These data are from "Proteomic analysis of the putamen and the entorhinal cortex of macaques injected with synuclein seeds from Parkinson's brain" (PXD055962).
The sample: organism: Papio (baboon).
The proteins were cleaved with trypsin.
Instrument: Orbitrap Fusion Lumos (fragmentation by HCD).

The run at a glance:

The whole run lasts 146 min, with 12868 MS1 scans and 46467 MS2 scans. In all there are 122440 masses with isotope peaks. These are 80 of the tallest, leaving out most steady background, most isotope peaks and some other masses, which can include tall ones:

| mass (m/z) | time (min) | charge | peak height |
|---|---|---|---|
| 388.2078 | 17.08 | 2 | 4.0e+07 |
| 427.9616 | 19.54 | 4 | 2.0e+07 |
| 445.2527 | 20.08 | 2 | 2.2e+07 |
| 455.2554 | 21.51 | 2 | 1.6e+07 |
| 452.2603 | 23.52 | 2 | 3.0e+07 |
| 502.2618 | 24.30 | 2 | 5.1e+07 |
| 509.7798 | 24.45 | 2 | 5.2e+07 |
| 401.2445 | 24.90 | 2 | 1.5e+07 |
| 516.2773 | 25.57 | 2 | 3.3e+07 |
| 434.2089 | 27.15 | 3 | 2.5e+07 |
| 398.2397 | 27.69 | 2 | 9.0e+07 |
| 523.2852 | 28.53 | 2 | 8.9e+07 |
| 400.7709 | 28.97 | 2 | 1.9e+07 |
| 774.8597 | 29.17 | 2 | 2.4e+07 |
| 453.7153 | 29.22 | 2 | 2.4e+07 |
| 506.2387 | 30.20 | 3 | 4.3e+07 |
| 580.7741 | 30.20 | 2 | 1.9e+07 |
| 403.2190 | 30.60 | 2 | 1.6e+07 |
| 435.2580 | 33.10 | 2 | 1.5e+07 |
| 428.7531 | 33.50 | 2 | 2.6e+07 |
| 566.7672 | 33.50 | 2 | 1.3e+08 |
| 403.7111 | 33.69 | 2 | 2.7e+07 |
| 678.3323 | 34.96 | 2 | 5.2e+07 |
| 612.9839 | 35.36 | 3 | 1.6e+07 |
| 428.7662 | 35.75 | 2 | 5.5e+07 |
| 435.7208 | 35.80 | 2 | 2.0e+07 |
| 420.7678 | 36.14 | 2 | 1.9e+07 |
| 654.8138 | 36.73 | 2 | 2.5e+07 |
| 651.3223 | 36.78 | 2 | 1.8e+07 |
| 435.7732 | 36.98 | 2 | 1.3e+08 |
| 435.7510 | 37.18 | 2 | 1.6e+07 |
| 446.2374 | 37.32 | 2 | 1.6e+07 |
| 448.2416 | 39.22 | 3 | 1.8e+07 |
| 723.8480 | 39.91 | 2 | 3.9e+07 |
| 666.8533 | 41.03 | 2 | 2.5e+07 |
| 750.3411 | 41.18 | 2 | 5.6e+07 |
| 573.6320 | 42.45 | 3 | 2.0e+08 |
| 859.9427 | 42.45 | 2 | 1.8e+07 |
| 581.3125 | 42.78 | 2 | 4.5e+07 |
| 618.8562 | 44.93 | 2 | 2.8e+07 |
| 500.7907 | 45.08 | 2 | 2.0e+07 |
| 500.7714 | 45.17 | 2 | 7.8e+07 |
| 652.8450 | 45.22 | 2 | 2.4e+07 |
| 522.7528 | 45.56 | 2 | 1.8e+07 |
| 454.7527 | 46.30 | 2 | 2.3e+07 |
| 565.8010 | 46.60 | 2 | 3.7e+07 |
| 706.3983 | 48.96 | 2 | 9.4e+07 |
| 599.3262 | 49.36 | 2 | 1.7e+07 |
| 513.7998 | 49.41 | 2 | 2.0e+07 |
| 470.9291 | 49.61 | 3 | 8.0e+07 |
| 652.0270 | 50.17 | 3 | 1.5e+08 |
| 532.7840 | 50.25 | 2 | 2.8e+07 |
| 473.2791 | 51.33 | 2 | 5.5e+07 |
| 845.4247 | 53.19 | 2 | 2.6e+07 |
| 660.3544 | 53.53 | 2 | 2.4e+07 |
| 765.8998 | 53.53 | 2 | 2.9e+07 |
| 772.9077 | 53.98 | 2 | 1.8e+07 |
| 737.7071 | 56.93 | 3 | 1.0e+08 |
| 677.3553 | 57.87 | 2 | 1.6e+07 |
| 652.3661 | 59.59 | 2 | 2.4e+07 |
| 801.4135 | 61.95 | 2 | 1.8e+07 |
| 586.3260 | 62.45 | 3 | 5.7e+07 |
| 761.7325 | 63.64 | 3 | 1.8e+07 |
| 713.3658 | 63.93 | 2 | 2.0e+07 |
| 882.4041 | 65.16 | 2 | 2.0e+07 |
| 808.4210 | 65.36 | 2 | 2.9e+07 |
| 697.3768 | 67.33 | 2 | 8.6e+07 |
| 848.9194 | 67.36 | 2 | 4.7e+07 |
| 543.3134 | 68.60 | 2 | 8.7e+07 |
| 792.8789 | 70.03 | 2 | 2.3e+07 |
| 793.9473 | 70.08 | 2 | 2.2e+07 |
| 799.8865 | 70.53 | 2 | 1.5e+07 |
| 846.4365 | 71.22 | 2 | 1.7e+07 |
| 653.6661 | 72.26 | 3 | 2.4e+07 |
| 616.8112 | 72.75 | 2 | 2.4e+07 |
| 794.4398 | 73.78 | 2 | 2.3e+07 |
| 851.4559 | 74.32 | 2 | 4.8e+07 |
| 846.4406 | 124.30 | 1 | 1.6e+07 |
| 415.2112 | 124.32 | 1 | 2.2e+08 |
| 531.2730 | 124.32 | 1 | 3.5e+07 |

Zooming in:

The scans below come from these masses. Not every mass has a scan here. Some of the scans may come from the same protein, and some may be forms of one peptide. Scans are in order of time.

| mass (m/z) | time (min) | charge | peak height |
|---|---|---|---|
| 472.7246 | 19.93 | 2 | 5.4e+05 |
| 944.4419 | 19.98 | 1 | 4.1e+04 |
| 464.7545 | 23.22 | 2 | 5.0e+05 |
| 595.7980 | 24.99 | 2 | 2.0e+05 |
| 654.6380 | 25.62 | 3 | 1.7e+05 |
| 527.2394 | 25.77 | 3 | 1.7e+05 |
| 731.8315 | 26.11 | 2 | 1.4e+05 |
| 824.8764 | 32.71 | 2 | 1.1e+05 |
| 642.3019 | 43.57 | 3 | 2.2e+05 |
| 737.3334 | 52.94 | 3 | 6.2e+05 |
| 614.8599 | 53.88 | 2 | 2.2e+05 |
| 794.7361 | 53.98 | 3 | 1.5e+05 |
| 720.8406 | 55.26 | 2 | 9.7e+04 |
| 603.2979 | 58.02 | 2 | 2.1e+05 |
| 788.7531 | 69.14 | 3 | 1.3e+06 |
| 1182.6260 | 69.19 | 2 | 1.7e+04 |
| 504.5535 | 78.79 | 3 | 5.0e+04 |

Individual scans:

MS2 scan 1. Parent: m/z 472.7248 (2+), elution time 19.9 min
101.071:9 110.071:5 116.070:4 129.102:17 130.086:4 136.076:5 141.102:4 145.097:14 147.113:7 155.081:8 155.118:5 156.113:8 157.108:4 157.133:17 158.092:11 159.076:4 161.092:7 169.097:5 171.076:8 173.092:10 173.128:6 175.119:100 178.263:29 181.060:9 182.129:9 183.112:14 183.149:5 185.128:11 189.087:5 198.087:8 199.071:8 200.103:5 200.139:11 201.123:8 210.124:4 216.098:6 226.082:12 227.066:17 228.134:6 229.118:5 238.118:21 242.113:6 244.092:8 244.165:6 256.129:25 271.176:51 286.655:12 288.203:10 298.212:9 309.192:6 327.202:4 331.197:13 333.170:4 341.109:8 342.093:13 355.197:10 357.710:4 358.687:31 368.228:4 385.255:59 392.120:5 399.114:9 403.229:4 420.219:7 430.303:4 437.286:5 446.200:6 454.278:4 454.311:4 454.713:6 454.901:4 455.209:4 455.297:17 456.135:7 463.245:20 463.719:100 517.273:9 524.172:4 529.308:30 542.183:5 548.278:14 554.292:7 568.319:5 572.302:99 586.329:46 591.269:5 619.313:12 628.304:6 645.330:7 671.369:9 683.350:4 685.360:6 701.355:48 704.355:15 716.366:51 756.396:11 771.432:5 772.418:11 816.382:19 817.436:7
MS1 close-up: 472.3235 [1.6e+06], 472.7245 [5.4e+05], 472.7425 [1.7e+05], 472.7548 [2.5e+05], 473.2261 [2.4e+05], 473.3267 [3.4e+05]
Explained peaks:
* 175.119 = y1
* 288.203 = y2
* 385.255 = y3
* 529.308 = y5
* 586.329 = y6
* 701.355 = y7
* 816.382 = y8
* 244.092 = b2
* 157.108 = y1-18
* 158.092 = y1-17
* 271.176 = y2-17
* 368.228 = y3-17
* 454.278 = y4-18
* 228.134 = y4-17^2
* 568.319 = y6-18
* 683.350 = y7-18
* 226.082 = b2-18
* 227.066 = b2-17
* 341.109 = b3-18
* 342.093 = b3-17
* 399.114 = b4-17
* 456.135 = b5-17
* 542.183 = b6-18
* 101.071 = a1
* 216.098 = a2
* 463.719 = prec-18^2
* 242.113 = internal GSP
* 355.197 = internal GSPI
Leading candidate: QDDGGSPIR - high
Protein: Neural cell adhesion molecule 1 (NCAM1, A0A2I3NI70, Papio anubis)
Probably mixed in: LDPAQSASR (2+, m/z 472.74): b2 229.118, y4 420.219, y5 548.278, y6 619.313, y7 716.366

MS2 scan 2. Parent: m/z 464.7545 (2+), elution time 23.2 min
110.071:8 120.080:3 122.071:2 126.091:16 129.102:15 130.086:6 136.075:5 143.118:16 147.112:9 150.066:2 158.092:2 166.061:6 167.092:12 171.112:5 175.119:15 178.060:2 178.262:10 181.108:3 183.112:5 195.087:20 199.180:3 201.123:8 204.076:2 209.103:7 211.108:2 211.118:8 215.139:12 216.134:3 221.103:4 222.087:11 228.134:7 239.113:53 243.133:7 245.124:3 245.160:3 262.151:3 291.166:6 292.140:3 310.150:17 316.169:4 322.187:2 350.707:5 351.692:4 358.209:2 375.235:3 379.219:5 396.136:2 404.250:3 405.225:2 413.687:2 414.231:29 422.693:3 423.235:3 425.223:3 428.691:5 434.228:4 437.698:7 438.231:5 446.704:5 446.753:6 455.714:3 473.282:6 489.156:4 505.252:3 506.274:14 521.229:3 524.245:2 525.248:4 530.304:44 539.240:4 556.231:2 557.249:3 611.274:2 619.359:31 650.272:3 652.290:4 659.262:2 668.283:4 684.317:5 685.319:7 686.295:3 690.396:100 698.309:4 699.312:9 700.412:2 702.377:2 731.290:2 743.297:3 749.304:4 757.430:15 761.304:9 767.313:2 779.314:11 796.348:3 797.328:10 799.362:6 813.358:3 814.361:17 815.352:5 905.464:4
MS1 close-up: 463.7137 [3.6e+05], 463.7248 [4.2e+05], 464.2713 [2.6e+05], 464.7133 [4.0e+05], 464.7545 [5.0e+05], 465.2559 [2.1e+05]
Explained peaks:
* 175.119 = y1
* 262.151 = y2
* 375.235 = y3
* 506.274 = y4
* 619.359 = y5
* 690.396 = y6
* 414.231 = y7^2
* 239.113 = b2
* 310.150 = b3
* 423.235 = b4
* 158.092 = y1-17
* 245.124 = y2-17
* 358.209 = y3-17
* 221.103 = b2-18
* 292.140 = b3-18
* 405.225 = b4-18
* 211.118 = a2
* 316.169 = internal AIM
* 322.187 = internal HAI
* 110.071 = Imm-H
Leading candidate: THAIMISR - high
Protein: Secernin 1 (A0A096MSI2, Papio anubis)

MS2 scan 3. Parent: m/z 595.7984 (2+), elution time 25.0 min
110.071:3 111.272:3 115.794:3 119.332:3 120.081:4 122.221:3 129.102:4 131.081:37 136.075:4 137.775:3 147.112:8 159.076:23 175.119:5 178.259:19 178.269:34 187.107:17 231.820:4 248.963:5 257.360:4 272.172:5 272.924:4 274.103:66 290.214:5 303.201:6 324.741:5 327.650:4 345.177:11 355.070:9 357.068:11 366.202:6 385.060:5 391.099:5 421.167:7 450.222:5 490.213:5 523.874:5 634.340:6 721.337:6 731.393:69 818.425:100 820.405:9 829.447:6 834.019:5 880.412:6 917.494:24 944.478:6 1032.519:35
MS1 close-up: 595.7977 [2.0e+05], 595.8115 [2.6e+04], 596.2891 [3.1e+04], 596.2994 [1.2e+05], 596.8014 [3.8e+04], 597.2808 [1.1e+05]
Explained peaks:
* 147.112 = y1
* 303.201 = y3
* 634.340 = y6
* 731.393 = y7
* 366.202 = y7^2
* 818.425 = y8
* 917.494 = y9
* 1032.519 = y10
* 159.076 = b2
* 274.103 = b3
* 129.102 = y1-18
* 131.081 = a2
* 187.107 = internal VS
Leading candidate: SADVSPTTEGVK - high
Protein: Tripartite motif-containing protein 2 (TRIM2, A0A2I3N4T3, Papio anubis)

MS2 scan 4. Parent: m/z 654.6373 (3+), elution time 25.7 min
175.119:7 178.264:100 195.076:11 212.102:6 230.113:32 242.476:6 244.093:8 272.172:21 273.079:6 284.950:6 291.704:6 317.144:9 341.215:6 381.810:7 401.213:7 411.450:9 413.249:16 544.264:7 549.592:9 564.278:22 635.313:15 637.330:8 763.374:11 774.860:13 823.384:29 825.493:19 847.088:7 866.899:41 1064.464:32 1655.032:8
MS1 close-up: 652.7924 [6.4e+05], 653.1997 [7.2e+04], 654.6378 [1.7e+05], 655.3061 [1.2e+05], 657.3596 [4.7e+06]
Explained peaks: none
Leading candidate: unassigned

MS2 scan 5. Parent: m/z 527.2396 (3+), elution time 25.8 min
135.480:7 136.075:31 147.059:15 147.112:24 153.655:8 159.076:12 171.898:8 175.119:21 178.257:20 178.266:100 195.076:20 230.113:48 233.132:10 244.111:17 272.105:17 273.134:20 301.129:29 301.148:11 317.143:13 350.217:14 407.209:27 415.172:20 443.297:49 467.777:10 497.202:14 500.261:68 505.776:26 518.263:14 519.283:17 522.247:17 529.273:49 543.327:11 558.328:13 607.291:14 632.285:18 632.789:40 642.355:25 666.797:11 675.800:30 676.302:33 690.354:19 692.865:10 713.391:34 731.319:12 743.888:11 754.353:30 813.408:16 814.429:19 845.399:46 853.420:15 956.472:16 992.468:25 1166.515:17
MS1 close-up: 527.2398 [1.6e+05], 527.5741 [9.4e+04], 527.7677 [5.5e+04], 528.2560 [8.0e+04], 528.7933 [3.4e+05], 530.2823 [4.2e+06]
Explained peaks:
* 147.112 = y1
* 443.297 = y4
* 558.328 = y5
* 845.399 = y8
* 992.468 = y9
* 1166.515 = y10
* 632.285 = y11^2
* 675.800 = y12^2
* 230.113 = b2
* 317.143 = b3
* 666.797 = y12-18^2
* 731.319 = y13-17^2
* 676.302 = y12^2 iso1
Leading candidate: TQSPC[+71.0371]FGDDDPAKK - fairly high
Protein: Secernin 1 (A0A096MSI2, Papio anubis)

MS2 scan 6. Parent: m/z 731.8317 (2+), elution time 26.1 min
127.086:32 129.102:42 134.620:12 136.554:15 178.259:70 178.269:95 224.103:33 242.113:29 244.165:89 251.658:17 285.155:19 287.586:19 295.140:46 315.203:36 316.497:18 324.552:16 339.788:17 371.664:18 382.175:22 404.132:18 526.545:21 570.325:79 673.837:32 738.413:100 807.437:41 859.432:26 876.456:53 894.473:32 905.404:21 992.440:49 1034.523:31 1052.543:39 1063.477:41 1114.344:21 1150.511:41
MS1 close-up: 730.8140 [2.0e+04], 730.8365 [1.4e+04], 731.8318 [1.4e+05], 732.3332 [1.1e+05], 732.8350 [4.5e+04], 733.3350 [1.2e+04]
Explained peaks:
* 244.165 = y2
* 315.203 = y3
* 570.325 = y6
* 738.413 = y8
* 905.404 = y9
* 992.440 = y10
* 1063.477 = y11
* 1150.511 = y12
* 242.113 = b3
* 129.102 = y1-18
* 807.437 = y9-98
* 894.473 = y10-98
* 1052.543 = y12-98
* 224.103 = b3-18
* 295.140 = b4-18
* 382.175 = b5-18
* 127.086 = a2
Leading candidate: GPSASASS[+79.9663]PAPASAPK - high
Protein: Neural cell adhesion molecule 1 (NCAM1, A0A2I3NI70, Papio anubis)

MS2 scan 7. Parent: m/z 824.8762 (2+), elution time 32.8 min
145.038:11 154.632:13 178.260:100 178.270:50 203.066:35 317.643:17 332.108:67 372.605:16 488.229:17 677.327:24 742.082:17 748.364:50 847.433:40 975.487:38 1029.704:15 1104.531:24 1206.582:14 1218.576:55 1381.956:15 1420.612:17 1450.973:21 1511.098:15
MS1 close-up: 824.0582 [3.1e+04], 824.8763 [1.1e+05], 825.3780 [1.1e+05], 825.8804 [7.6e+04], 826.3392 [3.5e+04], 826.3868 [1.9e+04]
Explained peaks:
* 677.327 = y5
* 748.364 = y6
* 847.433 = y7
* 975.487 = y8
* 1104.531 = y9
* 1218.576 = y10
* 203.066 = b2
* 332.108 = b3
Leading candidate: SDEVNEQVAC[+57.0215]QE[+14.0157]VK - fairly high
Protein: A-kinase anchoring protein 12 (AKAP12, A0A2I3LMR5, Papio anubis)

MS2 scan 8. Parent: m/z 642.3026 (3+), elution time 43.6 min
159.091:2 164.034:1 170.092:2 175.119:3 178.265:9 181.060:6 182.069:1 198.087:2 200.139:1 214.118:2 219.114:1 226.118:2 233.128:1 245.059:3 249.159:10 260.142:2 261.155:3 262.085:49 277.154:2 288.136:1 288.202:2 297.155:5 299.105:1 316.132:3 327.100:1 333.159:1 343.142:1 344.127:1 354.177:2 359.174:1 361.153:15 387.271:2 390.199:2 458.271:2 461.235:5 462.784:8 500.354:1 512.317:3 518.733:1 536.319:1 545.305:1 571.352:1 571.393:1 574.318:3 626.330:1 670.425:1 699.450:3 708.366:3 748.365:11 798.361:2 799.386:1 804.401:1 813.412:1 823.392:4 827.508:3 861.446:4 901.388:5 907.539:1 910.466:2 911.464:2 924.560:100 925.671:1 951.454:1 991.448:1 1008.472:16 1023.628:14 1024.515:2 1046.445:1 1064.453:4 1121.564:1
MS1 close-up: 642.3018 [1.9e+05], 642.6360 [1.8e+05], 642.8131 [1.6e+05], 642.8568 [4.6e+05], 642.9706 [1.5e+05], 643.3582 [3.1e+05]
Explained peaks:
* 261.155 = y2
* 390.199 = y3
* 461.235 = y4
* 574.318 = y5
* 748.365 = y6
* 861.446 = y7
* 1024.515 = y8
* 901.388 = b8
* 1064.453 = b9
* 1046.445 = b9-18
Leading candidate: VDKNDEAEYIC[+71.0371]IAENK - low
Protein: Neural cell adhesion molecule 1 (NCAM1, A0A2I3NI70, Papio anubis), if the peptide is right

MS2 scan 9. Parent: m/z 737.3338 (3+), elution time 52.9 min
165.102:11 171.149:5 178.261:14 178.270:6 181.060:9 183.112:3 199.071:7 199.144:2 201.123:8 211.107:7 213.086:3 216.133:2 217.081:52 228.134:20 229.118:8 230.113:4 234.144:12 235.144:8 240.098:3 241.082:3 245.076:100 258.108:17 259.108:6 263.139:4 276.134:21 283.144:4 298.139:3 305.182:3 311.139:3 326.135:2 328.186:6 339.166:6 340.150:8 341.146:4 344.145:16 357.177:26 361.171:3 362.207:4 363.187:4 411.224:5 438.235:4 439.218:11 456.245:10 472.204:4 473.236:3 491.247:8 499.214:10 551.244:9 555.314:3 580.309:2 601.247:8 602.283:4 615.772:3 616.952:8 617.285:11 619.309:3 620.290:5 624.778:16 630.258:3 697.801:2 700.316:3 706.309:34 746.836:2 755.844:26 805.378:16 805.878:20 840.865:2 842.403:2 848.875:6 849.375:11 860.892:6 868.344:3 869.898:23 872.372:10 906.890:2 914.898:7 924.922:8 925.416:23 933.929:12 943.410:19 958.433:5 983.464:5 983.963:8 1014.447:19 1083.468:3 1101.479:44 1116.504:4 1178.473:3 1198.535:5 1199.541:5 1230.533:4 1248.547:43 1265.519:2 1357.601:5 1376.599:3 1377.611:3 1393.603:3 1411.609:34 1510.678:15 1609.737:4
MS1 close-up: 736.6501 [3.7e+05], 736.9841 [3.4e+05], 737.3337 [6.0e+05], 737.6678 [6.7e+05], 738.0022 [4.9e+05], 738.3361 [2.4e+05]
Explained peaks:
* 234.144 = y2
* 363.187 = y3
* 491.247 = y4
* 620.290 = y5
* 872.372 = y7
* 943.410 = y8
* 1014.447 = y9
* 1101.479 = y10
* 551.244 = y10^2
* 1248.547 = y11
* 624.778 = y11^2
* 1411.609 = y12
* 706.309 = y12^2
* 1510.678 = y13
* 755.844 = y13^2
* 1609.737 = y14
* 805.378 = y14^2
* 869.898 = y15^2
* 933.929 = y16^2
* 983.464 = y17^2
* 245.076 = b2
* 344.145 = b3
* 472.204 = b4
* 601.247 = b5
* 700.316 = b6
* 216.133 = y2-18
* 473.236 = y4-18
* 602.283 = y5-18
* 499.214 = y9-17^2
* 1083.468 = y10-18
* 1230.533 = y11-18
* 615.772 = y11-18^2
* 1393.603 = y12-18
* 697.801 = y12-17^2
* 746.836 = y13-18^2
* 860.892 = y15-18^2
* 924.922 = y16-18^2
* 326.135 = b3-18
* 217.081 = a2
* 171.149 = internal VV-28
* 199.144 = internal VV
* 201.123 = internal EV-28
* 211.107 = internal EV-18
* 228.134 = internal VQ
* 229.118 = internal EV
* 230.113 = internal SAA
* 235.144 = internal VY-28
* 240.098 = internal QE-18
* 258.108 = internal QE
* 263.139 = internal VY
* 283.144 = internal YF-28
* 311.139 = internal YF
* 328.186 = internal EVV
* 339.166 = internal EVQ-18
* 357.177 = internal EVQ
* 362.207 = internal VVY
* 456.245 = internal VQEV
* 805.878 = y14^2 iso1
* 983.963 = y17^2 iso1
Leading candidate: DEVQEVVYFSAADHEQESK - high
Protein: Secernin 1 (A0A096MSI2, Papio anubis)

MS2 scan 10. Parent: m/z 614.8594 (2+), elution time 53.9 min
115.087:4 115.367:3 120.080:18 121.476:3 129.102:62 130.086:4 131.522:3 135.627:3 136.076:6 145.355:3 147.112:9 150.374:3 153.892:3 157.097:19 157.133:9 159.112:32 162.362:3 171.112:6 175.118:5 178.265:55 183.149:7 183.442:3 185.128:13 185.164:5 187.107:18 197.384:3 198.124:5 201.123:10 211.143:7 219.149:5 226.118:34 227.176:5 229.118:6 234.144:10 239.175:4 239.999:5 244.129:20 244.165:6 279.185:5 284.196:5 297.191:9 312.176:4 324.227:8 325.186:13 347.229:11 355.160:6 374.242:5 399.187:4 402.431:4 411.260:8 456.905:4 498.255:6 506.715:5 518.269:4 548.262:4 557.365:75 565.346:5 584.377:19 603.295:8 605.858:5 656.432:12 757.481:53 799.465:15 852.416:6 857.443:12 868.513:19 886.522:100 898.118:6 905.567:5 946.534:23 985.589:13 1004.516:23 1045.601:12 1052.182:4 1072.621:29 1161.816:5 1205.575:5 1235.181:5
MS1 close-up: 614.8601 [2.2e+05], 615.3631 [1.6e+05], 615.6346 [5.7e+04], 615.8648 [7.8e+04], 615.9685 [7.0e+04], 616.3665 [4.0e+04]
Explained peaks:
* 147.112 = y1
* 234.144 = y2
* 347.229 = y3
* 557.365 = y5
* 656.432 = y6
* 757.481 = y7
* 886.522 = y8
* 985.589 = y9
* 1072.621 = y10
* 157.097 = b2
* 244.129 = b3
* 130.086 = y1-17
* 868.513 = y8-18
* 226.118 = b3-18
* 325.186 = b4-18
* 129.102 = a2
* 605.858 = prec-18^2
* 159.112 = internal VS-28
* 183.149 = internal PI-28
* 187.107 = internal VS
* 201.123 = internal TV
* 211.143 = internal PI
* 227.176 = internal IL
* 229.118 = internal VE
* 324.227 = internal PIL
* 411.260 = internal TVPI
Leading candidate: GVSVETVPILSK - high
Protein: A-kinase anchoring protein 12 (AKAP12, A0A2I3LMR5, Papio anubis)

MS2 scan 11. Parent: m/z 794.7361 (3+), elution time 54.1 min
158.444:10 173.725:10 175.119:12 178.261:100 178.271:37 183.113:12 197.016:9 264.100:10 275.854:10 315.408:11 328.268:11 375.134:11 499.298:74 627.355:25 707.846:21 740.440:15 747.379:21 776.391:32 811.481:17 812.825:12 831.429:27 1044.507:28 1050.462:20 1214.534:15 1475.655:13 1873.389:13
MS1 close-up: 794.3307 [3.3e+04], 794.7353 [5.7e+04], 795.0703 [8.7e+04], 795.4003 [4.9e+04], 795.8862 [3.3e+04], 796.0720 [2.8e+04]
Explained peaks:
* 175.119 = y1
* 499.298 = y4
* 627.355 = y5
* 740.440 = y6
* 811.481 = y7
* 776.391 = y15^2
* 831.429 = b7
Leading candidate: MKEESLLPGTSGPEDALQPVQR - fairly high
Protein: A-kinase anchoring protein 12 (AKAP12, A0A2I3LMR5, Papio anubis)

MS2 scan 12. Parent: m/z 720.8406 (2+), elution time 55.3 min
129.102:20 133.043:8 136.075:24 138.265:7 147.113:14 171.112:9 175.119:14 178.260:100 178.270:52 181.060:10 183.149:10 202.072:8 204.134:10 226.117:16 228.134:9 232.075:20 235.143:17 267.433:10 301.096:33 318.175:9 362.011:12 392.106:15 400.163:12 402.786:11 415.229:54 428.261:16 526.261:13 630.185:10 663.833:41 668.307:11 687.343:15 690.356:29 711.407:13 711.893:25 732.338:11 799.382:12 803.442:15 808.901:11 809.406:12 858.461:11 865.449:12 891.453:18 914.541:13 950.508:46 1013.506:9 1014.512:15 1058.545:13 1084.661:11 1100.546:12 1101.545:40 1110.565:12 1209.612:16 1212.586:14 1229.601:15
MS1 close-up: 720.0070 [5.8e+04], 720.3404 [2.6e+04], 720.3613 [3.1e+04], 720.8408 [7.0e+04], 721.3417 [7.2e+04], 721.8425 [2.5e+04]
Explained peaks:
* 147.113 = y1
* 204.134 = y2
* 318.175 = y3
* 415.229 = y4
* 690.356 = y6
* 803.442 = y7
* 950.508 = y8
* 1209.612 = y10
* 232.075 = b2
* 392.106 = b3
* 129.102 = y1-18
* 526.261 = y5-17
* 133.043 = Imm-C(cam)
Leading candidate: AC[+57.0215]C[+57.0215]VFIFQPNGK - high
Protein: Tripartite motif-containing protein 2 (TRIM2, A0A2I3N4T3, Papio anubis)

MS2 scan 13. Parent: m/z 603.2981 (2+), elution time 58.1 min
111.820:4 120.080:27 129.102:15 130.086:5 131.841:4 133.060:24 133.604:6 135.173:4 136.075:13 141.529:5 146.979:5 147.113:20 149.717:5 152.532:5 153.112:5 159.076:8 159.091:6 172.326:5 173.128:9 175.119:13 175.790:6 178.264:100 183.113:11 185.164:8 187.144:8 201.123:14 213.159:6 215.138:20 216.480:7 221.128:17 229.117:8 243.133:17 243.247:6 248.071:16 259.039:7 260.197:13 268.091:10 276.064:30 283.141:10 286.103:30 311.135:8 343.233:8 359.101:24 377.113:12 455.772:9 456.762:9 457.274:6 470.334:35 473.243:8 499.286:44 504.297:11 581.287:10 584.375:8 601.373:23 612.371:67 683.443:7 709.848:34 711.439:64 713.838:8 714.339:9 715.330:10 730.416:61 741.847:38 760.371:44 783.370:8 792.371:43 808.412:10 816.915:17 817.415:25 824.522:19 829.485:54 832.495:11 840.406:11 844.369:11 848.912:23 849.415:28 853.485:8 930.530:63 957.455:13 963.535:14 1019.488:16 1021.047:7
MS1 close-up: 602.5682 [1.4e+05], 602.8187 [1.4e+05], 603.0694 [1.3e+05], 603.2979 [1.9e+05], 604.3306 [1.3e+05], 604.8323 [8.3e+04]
Explained peaks:
* 147.113 = y1
* 260.197 = y2
* 470.334 = y4
* 601.373 = y5
* 730.416 = y6
* 829.485 = y7
* 930.530 = y8
* 276.064 = b2
* 377.113 = b3
* 129.102 = y1-18
* 130.086 = y1-17
* 456.762 = y8-18^2
* 359.101 = b3-18
* 248.071 = a2
Leading candidate: DC[+57.0215]TVEMPILK - high
Protein: C-terminal-binding protein 1 (CTBP1, A0A096N3F3, Papio anubis)
Probably mixed in: KGDVVIVLTGWRPGSGFTNTM[+15.9949]R (4+, m/z 602.57): y1 175.119, b5 499.286, b6 612.371, b7 711.439, b8 824.522

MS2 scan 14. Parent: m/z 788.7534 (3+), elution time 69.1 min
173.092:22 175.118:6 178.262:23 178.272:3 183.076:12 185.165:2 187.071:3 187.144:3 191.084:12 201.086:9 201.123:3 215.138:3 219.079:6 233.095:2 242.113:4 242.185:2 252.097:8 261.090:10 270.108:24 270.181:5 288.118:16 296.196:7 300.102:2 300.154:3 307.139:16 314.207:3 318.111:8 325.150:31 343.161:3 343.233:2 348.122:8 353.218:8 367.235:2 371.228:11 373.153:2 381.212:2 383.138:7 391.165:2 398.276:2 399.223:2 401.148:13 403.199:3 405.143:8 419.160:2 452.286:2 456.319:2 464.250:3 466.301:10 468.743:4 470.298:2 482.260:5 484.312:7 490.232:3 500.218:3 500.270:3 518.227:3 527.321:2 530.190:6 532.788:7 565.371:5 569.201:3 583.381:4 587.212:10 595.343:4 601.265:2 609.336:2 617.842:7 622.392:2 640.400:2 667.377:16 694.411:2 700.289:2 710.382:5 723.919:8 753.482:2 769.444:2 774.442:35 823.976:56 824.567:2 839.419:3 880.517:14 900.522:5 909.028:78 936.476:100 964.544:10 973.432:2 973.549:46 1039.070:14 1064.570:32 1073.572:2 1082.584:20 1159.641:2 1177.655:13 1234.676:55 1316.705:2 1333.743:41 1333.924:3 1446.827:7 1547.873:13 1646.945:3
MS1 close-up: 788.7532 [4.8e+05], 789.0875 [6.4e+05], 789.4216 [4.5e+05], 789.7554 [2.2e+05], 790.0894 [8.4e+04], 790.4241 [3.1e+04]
Explained peaks:
* 175.118 = y1
* 609.336 = y5
* 710.382 = y6
* 839.419 = y7
* 936.476 = y8
* 468.743 = y8^2
* 1064.570 = y9
* 532.788 = y9^2
* 1177.655 = y10
* 1234.676 = y11
* 617.842 = y11^2
* 1333.743 = y12
* 667.377 = y12^2
* 1446.827 = y13
* 723.919 = y13^2
* 1547.873 = y14
* 774.442 = y14^2
* 1646.945 = y15
* 823.976 = y15^2
* 880.517 = y16^2
* 909.028 = y17^2
* 973.549 = y18^2
* 1039.070 = y19^2
* 1082.584 = y20^2
* 201.086 = b2
* 288.118 = b3
* 419.160 = b4
* 1159.641 = y10-18
* 900.522 = y17-17^2
* 964.544 = y18-18^2
* 1073.572 = y20-18^2
* 183.076 = b2-18
* 270.108 = b3-18
* 401.148 = b4-18
* 530.190 = b5-18
* 587.212 = b6-18
* 700.289 = b7-18
* 173.092 = a2
* 391.165 = a4
* 187.071 = internal EG
* 187.144 = internal TI-28
* 191.084 = internal SM-28
* 201.123 = internal VT
* 215.138 = internal TI
* 219.079 = internal SM
* 233.095 = internal ME-28
* 242.185 = internal LK
* 261.090 = internal ME
* 270.181 = internal GIV
* 296.196 = internal IVT-18
* 300.102 = internal MEG-18
* 300.154 = internal EGI
* 314.207 = internal IVT
* 318.111 = internal MEG
* 348.122 = internal SME
* 371.228 = internal GIVT
* 398.276 = internal VGLK
* 399.223 = internal EGIV
* 405.143 = internal SMEG
Leading candidate: EASMEGIVTIVGLKPETTYAVR - high
Protein: Neural cell adhesion molecule 1 (NCAM1, A0A2I3NI70, Papio anubis)

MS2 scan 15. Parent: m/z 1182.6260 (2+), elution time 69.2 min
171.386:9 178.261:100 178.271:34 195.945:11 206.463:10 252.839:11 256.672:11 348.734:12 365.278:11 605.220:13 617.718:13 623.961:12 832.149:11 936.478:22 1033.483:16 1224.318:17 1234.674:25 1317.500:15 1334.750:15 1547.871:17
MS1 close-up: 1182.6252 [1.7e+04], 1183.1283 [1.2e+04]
Same neutral mass as scan 14, at another charge and at about the same time. Shared peaks include scan 14's y8, y11 and y14.
Explained peaks:
* 936.478 = y8
* 1234.674 = y11
* 1547.871 = y14
* 605.220 = b6
Leading candidate: EASMEGIVTIVGLKPETTYAVR - low
Protein: Neural cell adhesion molecule 1 (NCAM1, A0A2I3NI70, Papio anubis), if the peptide is right

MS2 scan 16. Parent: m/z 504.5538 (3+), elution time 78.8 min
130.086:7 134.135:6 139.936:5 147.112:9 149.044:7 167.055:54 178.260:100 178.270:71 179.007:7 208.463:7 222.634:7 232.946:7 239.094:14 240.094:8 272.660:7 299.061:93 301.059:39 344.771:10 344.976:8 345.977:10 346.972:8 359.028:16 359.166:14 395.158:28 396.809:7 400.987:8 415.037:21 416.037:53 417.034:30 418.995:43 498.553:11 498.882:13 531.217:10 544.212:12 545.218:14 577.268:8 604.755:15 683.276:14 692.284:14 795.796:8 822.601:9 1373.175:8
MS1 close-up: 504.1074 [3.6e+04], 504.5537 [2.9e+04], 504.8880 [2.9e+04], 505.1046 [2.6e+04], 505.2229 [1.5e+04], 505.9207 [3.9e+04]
Explained peaks: none
Leading candidate: no reliable match

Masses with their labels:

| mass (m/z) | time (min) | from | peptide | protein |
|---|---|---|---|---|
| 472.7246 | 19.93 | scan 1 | QDDGGSPIR | NCAM1 |
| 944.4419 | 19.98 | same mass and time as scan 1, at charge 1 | QDDGGSPIR | NCAM1 |
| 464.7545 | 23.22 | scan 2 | THAIMISR | Secernin 1 (A0A096MSI2) |
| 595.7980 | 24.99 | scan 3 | SADVSPTTEGVK | TRIM2 |
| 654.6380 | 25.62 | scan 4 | not assigned | - |
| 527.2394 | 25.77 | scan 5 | TQSPC[+71.0371]FGDDDPAKK | Secernin 1 (A0A096MSI2) |
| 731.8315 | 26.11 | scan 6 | GPSASASS[+79.9663]PAPASAPK | NCAM1 |
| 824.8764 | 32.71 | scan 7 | SDEVNEQVAC[+57.0215]QE[+14.0157]VK | AKAP12 |
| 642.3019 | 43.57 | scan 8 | VDKNDEAEYIC[+71.0371]IAENK (only a guess) | NCAM1, if the peptide is right |
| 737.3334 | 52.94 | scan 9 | DEVQEVVYFSAADHEQESK | Secernin 1 (A0A096MSI2) |
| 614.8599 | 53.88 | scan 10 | GVSVETVPILSK | AKAP12 |
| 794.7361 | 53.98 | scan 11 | MKEESLLPGTSGPEDALQPVQR | AKAP12 |
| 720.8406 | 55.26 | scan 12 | AC[+57.0215]C[+57.0215]VFIFQPNGK | TRIM2 |
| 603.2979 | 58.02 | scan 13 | DC[+57.0215]TVEMPILK | CTBP1 |
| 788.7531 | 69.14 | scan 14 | EASMEGIVTIVGLKPETTYAVR | NCAM1 |
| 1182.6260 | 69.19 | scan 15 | EASMEGIVTIVGLKPETTYAVR (uncertain) | NCAM1, if the peptide is right |
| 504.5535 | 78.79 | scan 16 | not assigned | - |

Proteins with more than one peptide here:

- Scans 1, 6 and 14: 3 peptides of Neural cell adhesion molecule 1 (NCAM1, A0A2I3NI70, Papio anubis). These scans cover residues 617-638, 692-700 and 947-962 of its 1187 residues. Scans 8 and 15 may belong here too.
- Scans 2, 5 and 9: 3 peptides of Secernin 1 (A0A096MSI2, Papio anubis). These scans cover residues 99-117, 131-138 and 386-399 of its 480 residues.
- Scans 3 and 12: 2 peptides of Tripartite motif-containing protein 2 (TRIM2, A0A2I3N4T3, Papio anubis). These scans cover residues 451-462 and 623-634 of its 771 residues.
- Scans 7, 10 and 11: 3 peptides of A-kinase anchoring protein 12 (AKAP12, A0A2I3LMR5, Papio anubis). These scans cover residues 945-966, 1144-1155 and 1407-1420 of its 1678 residues.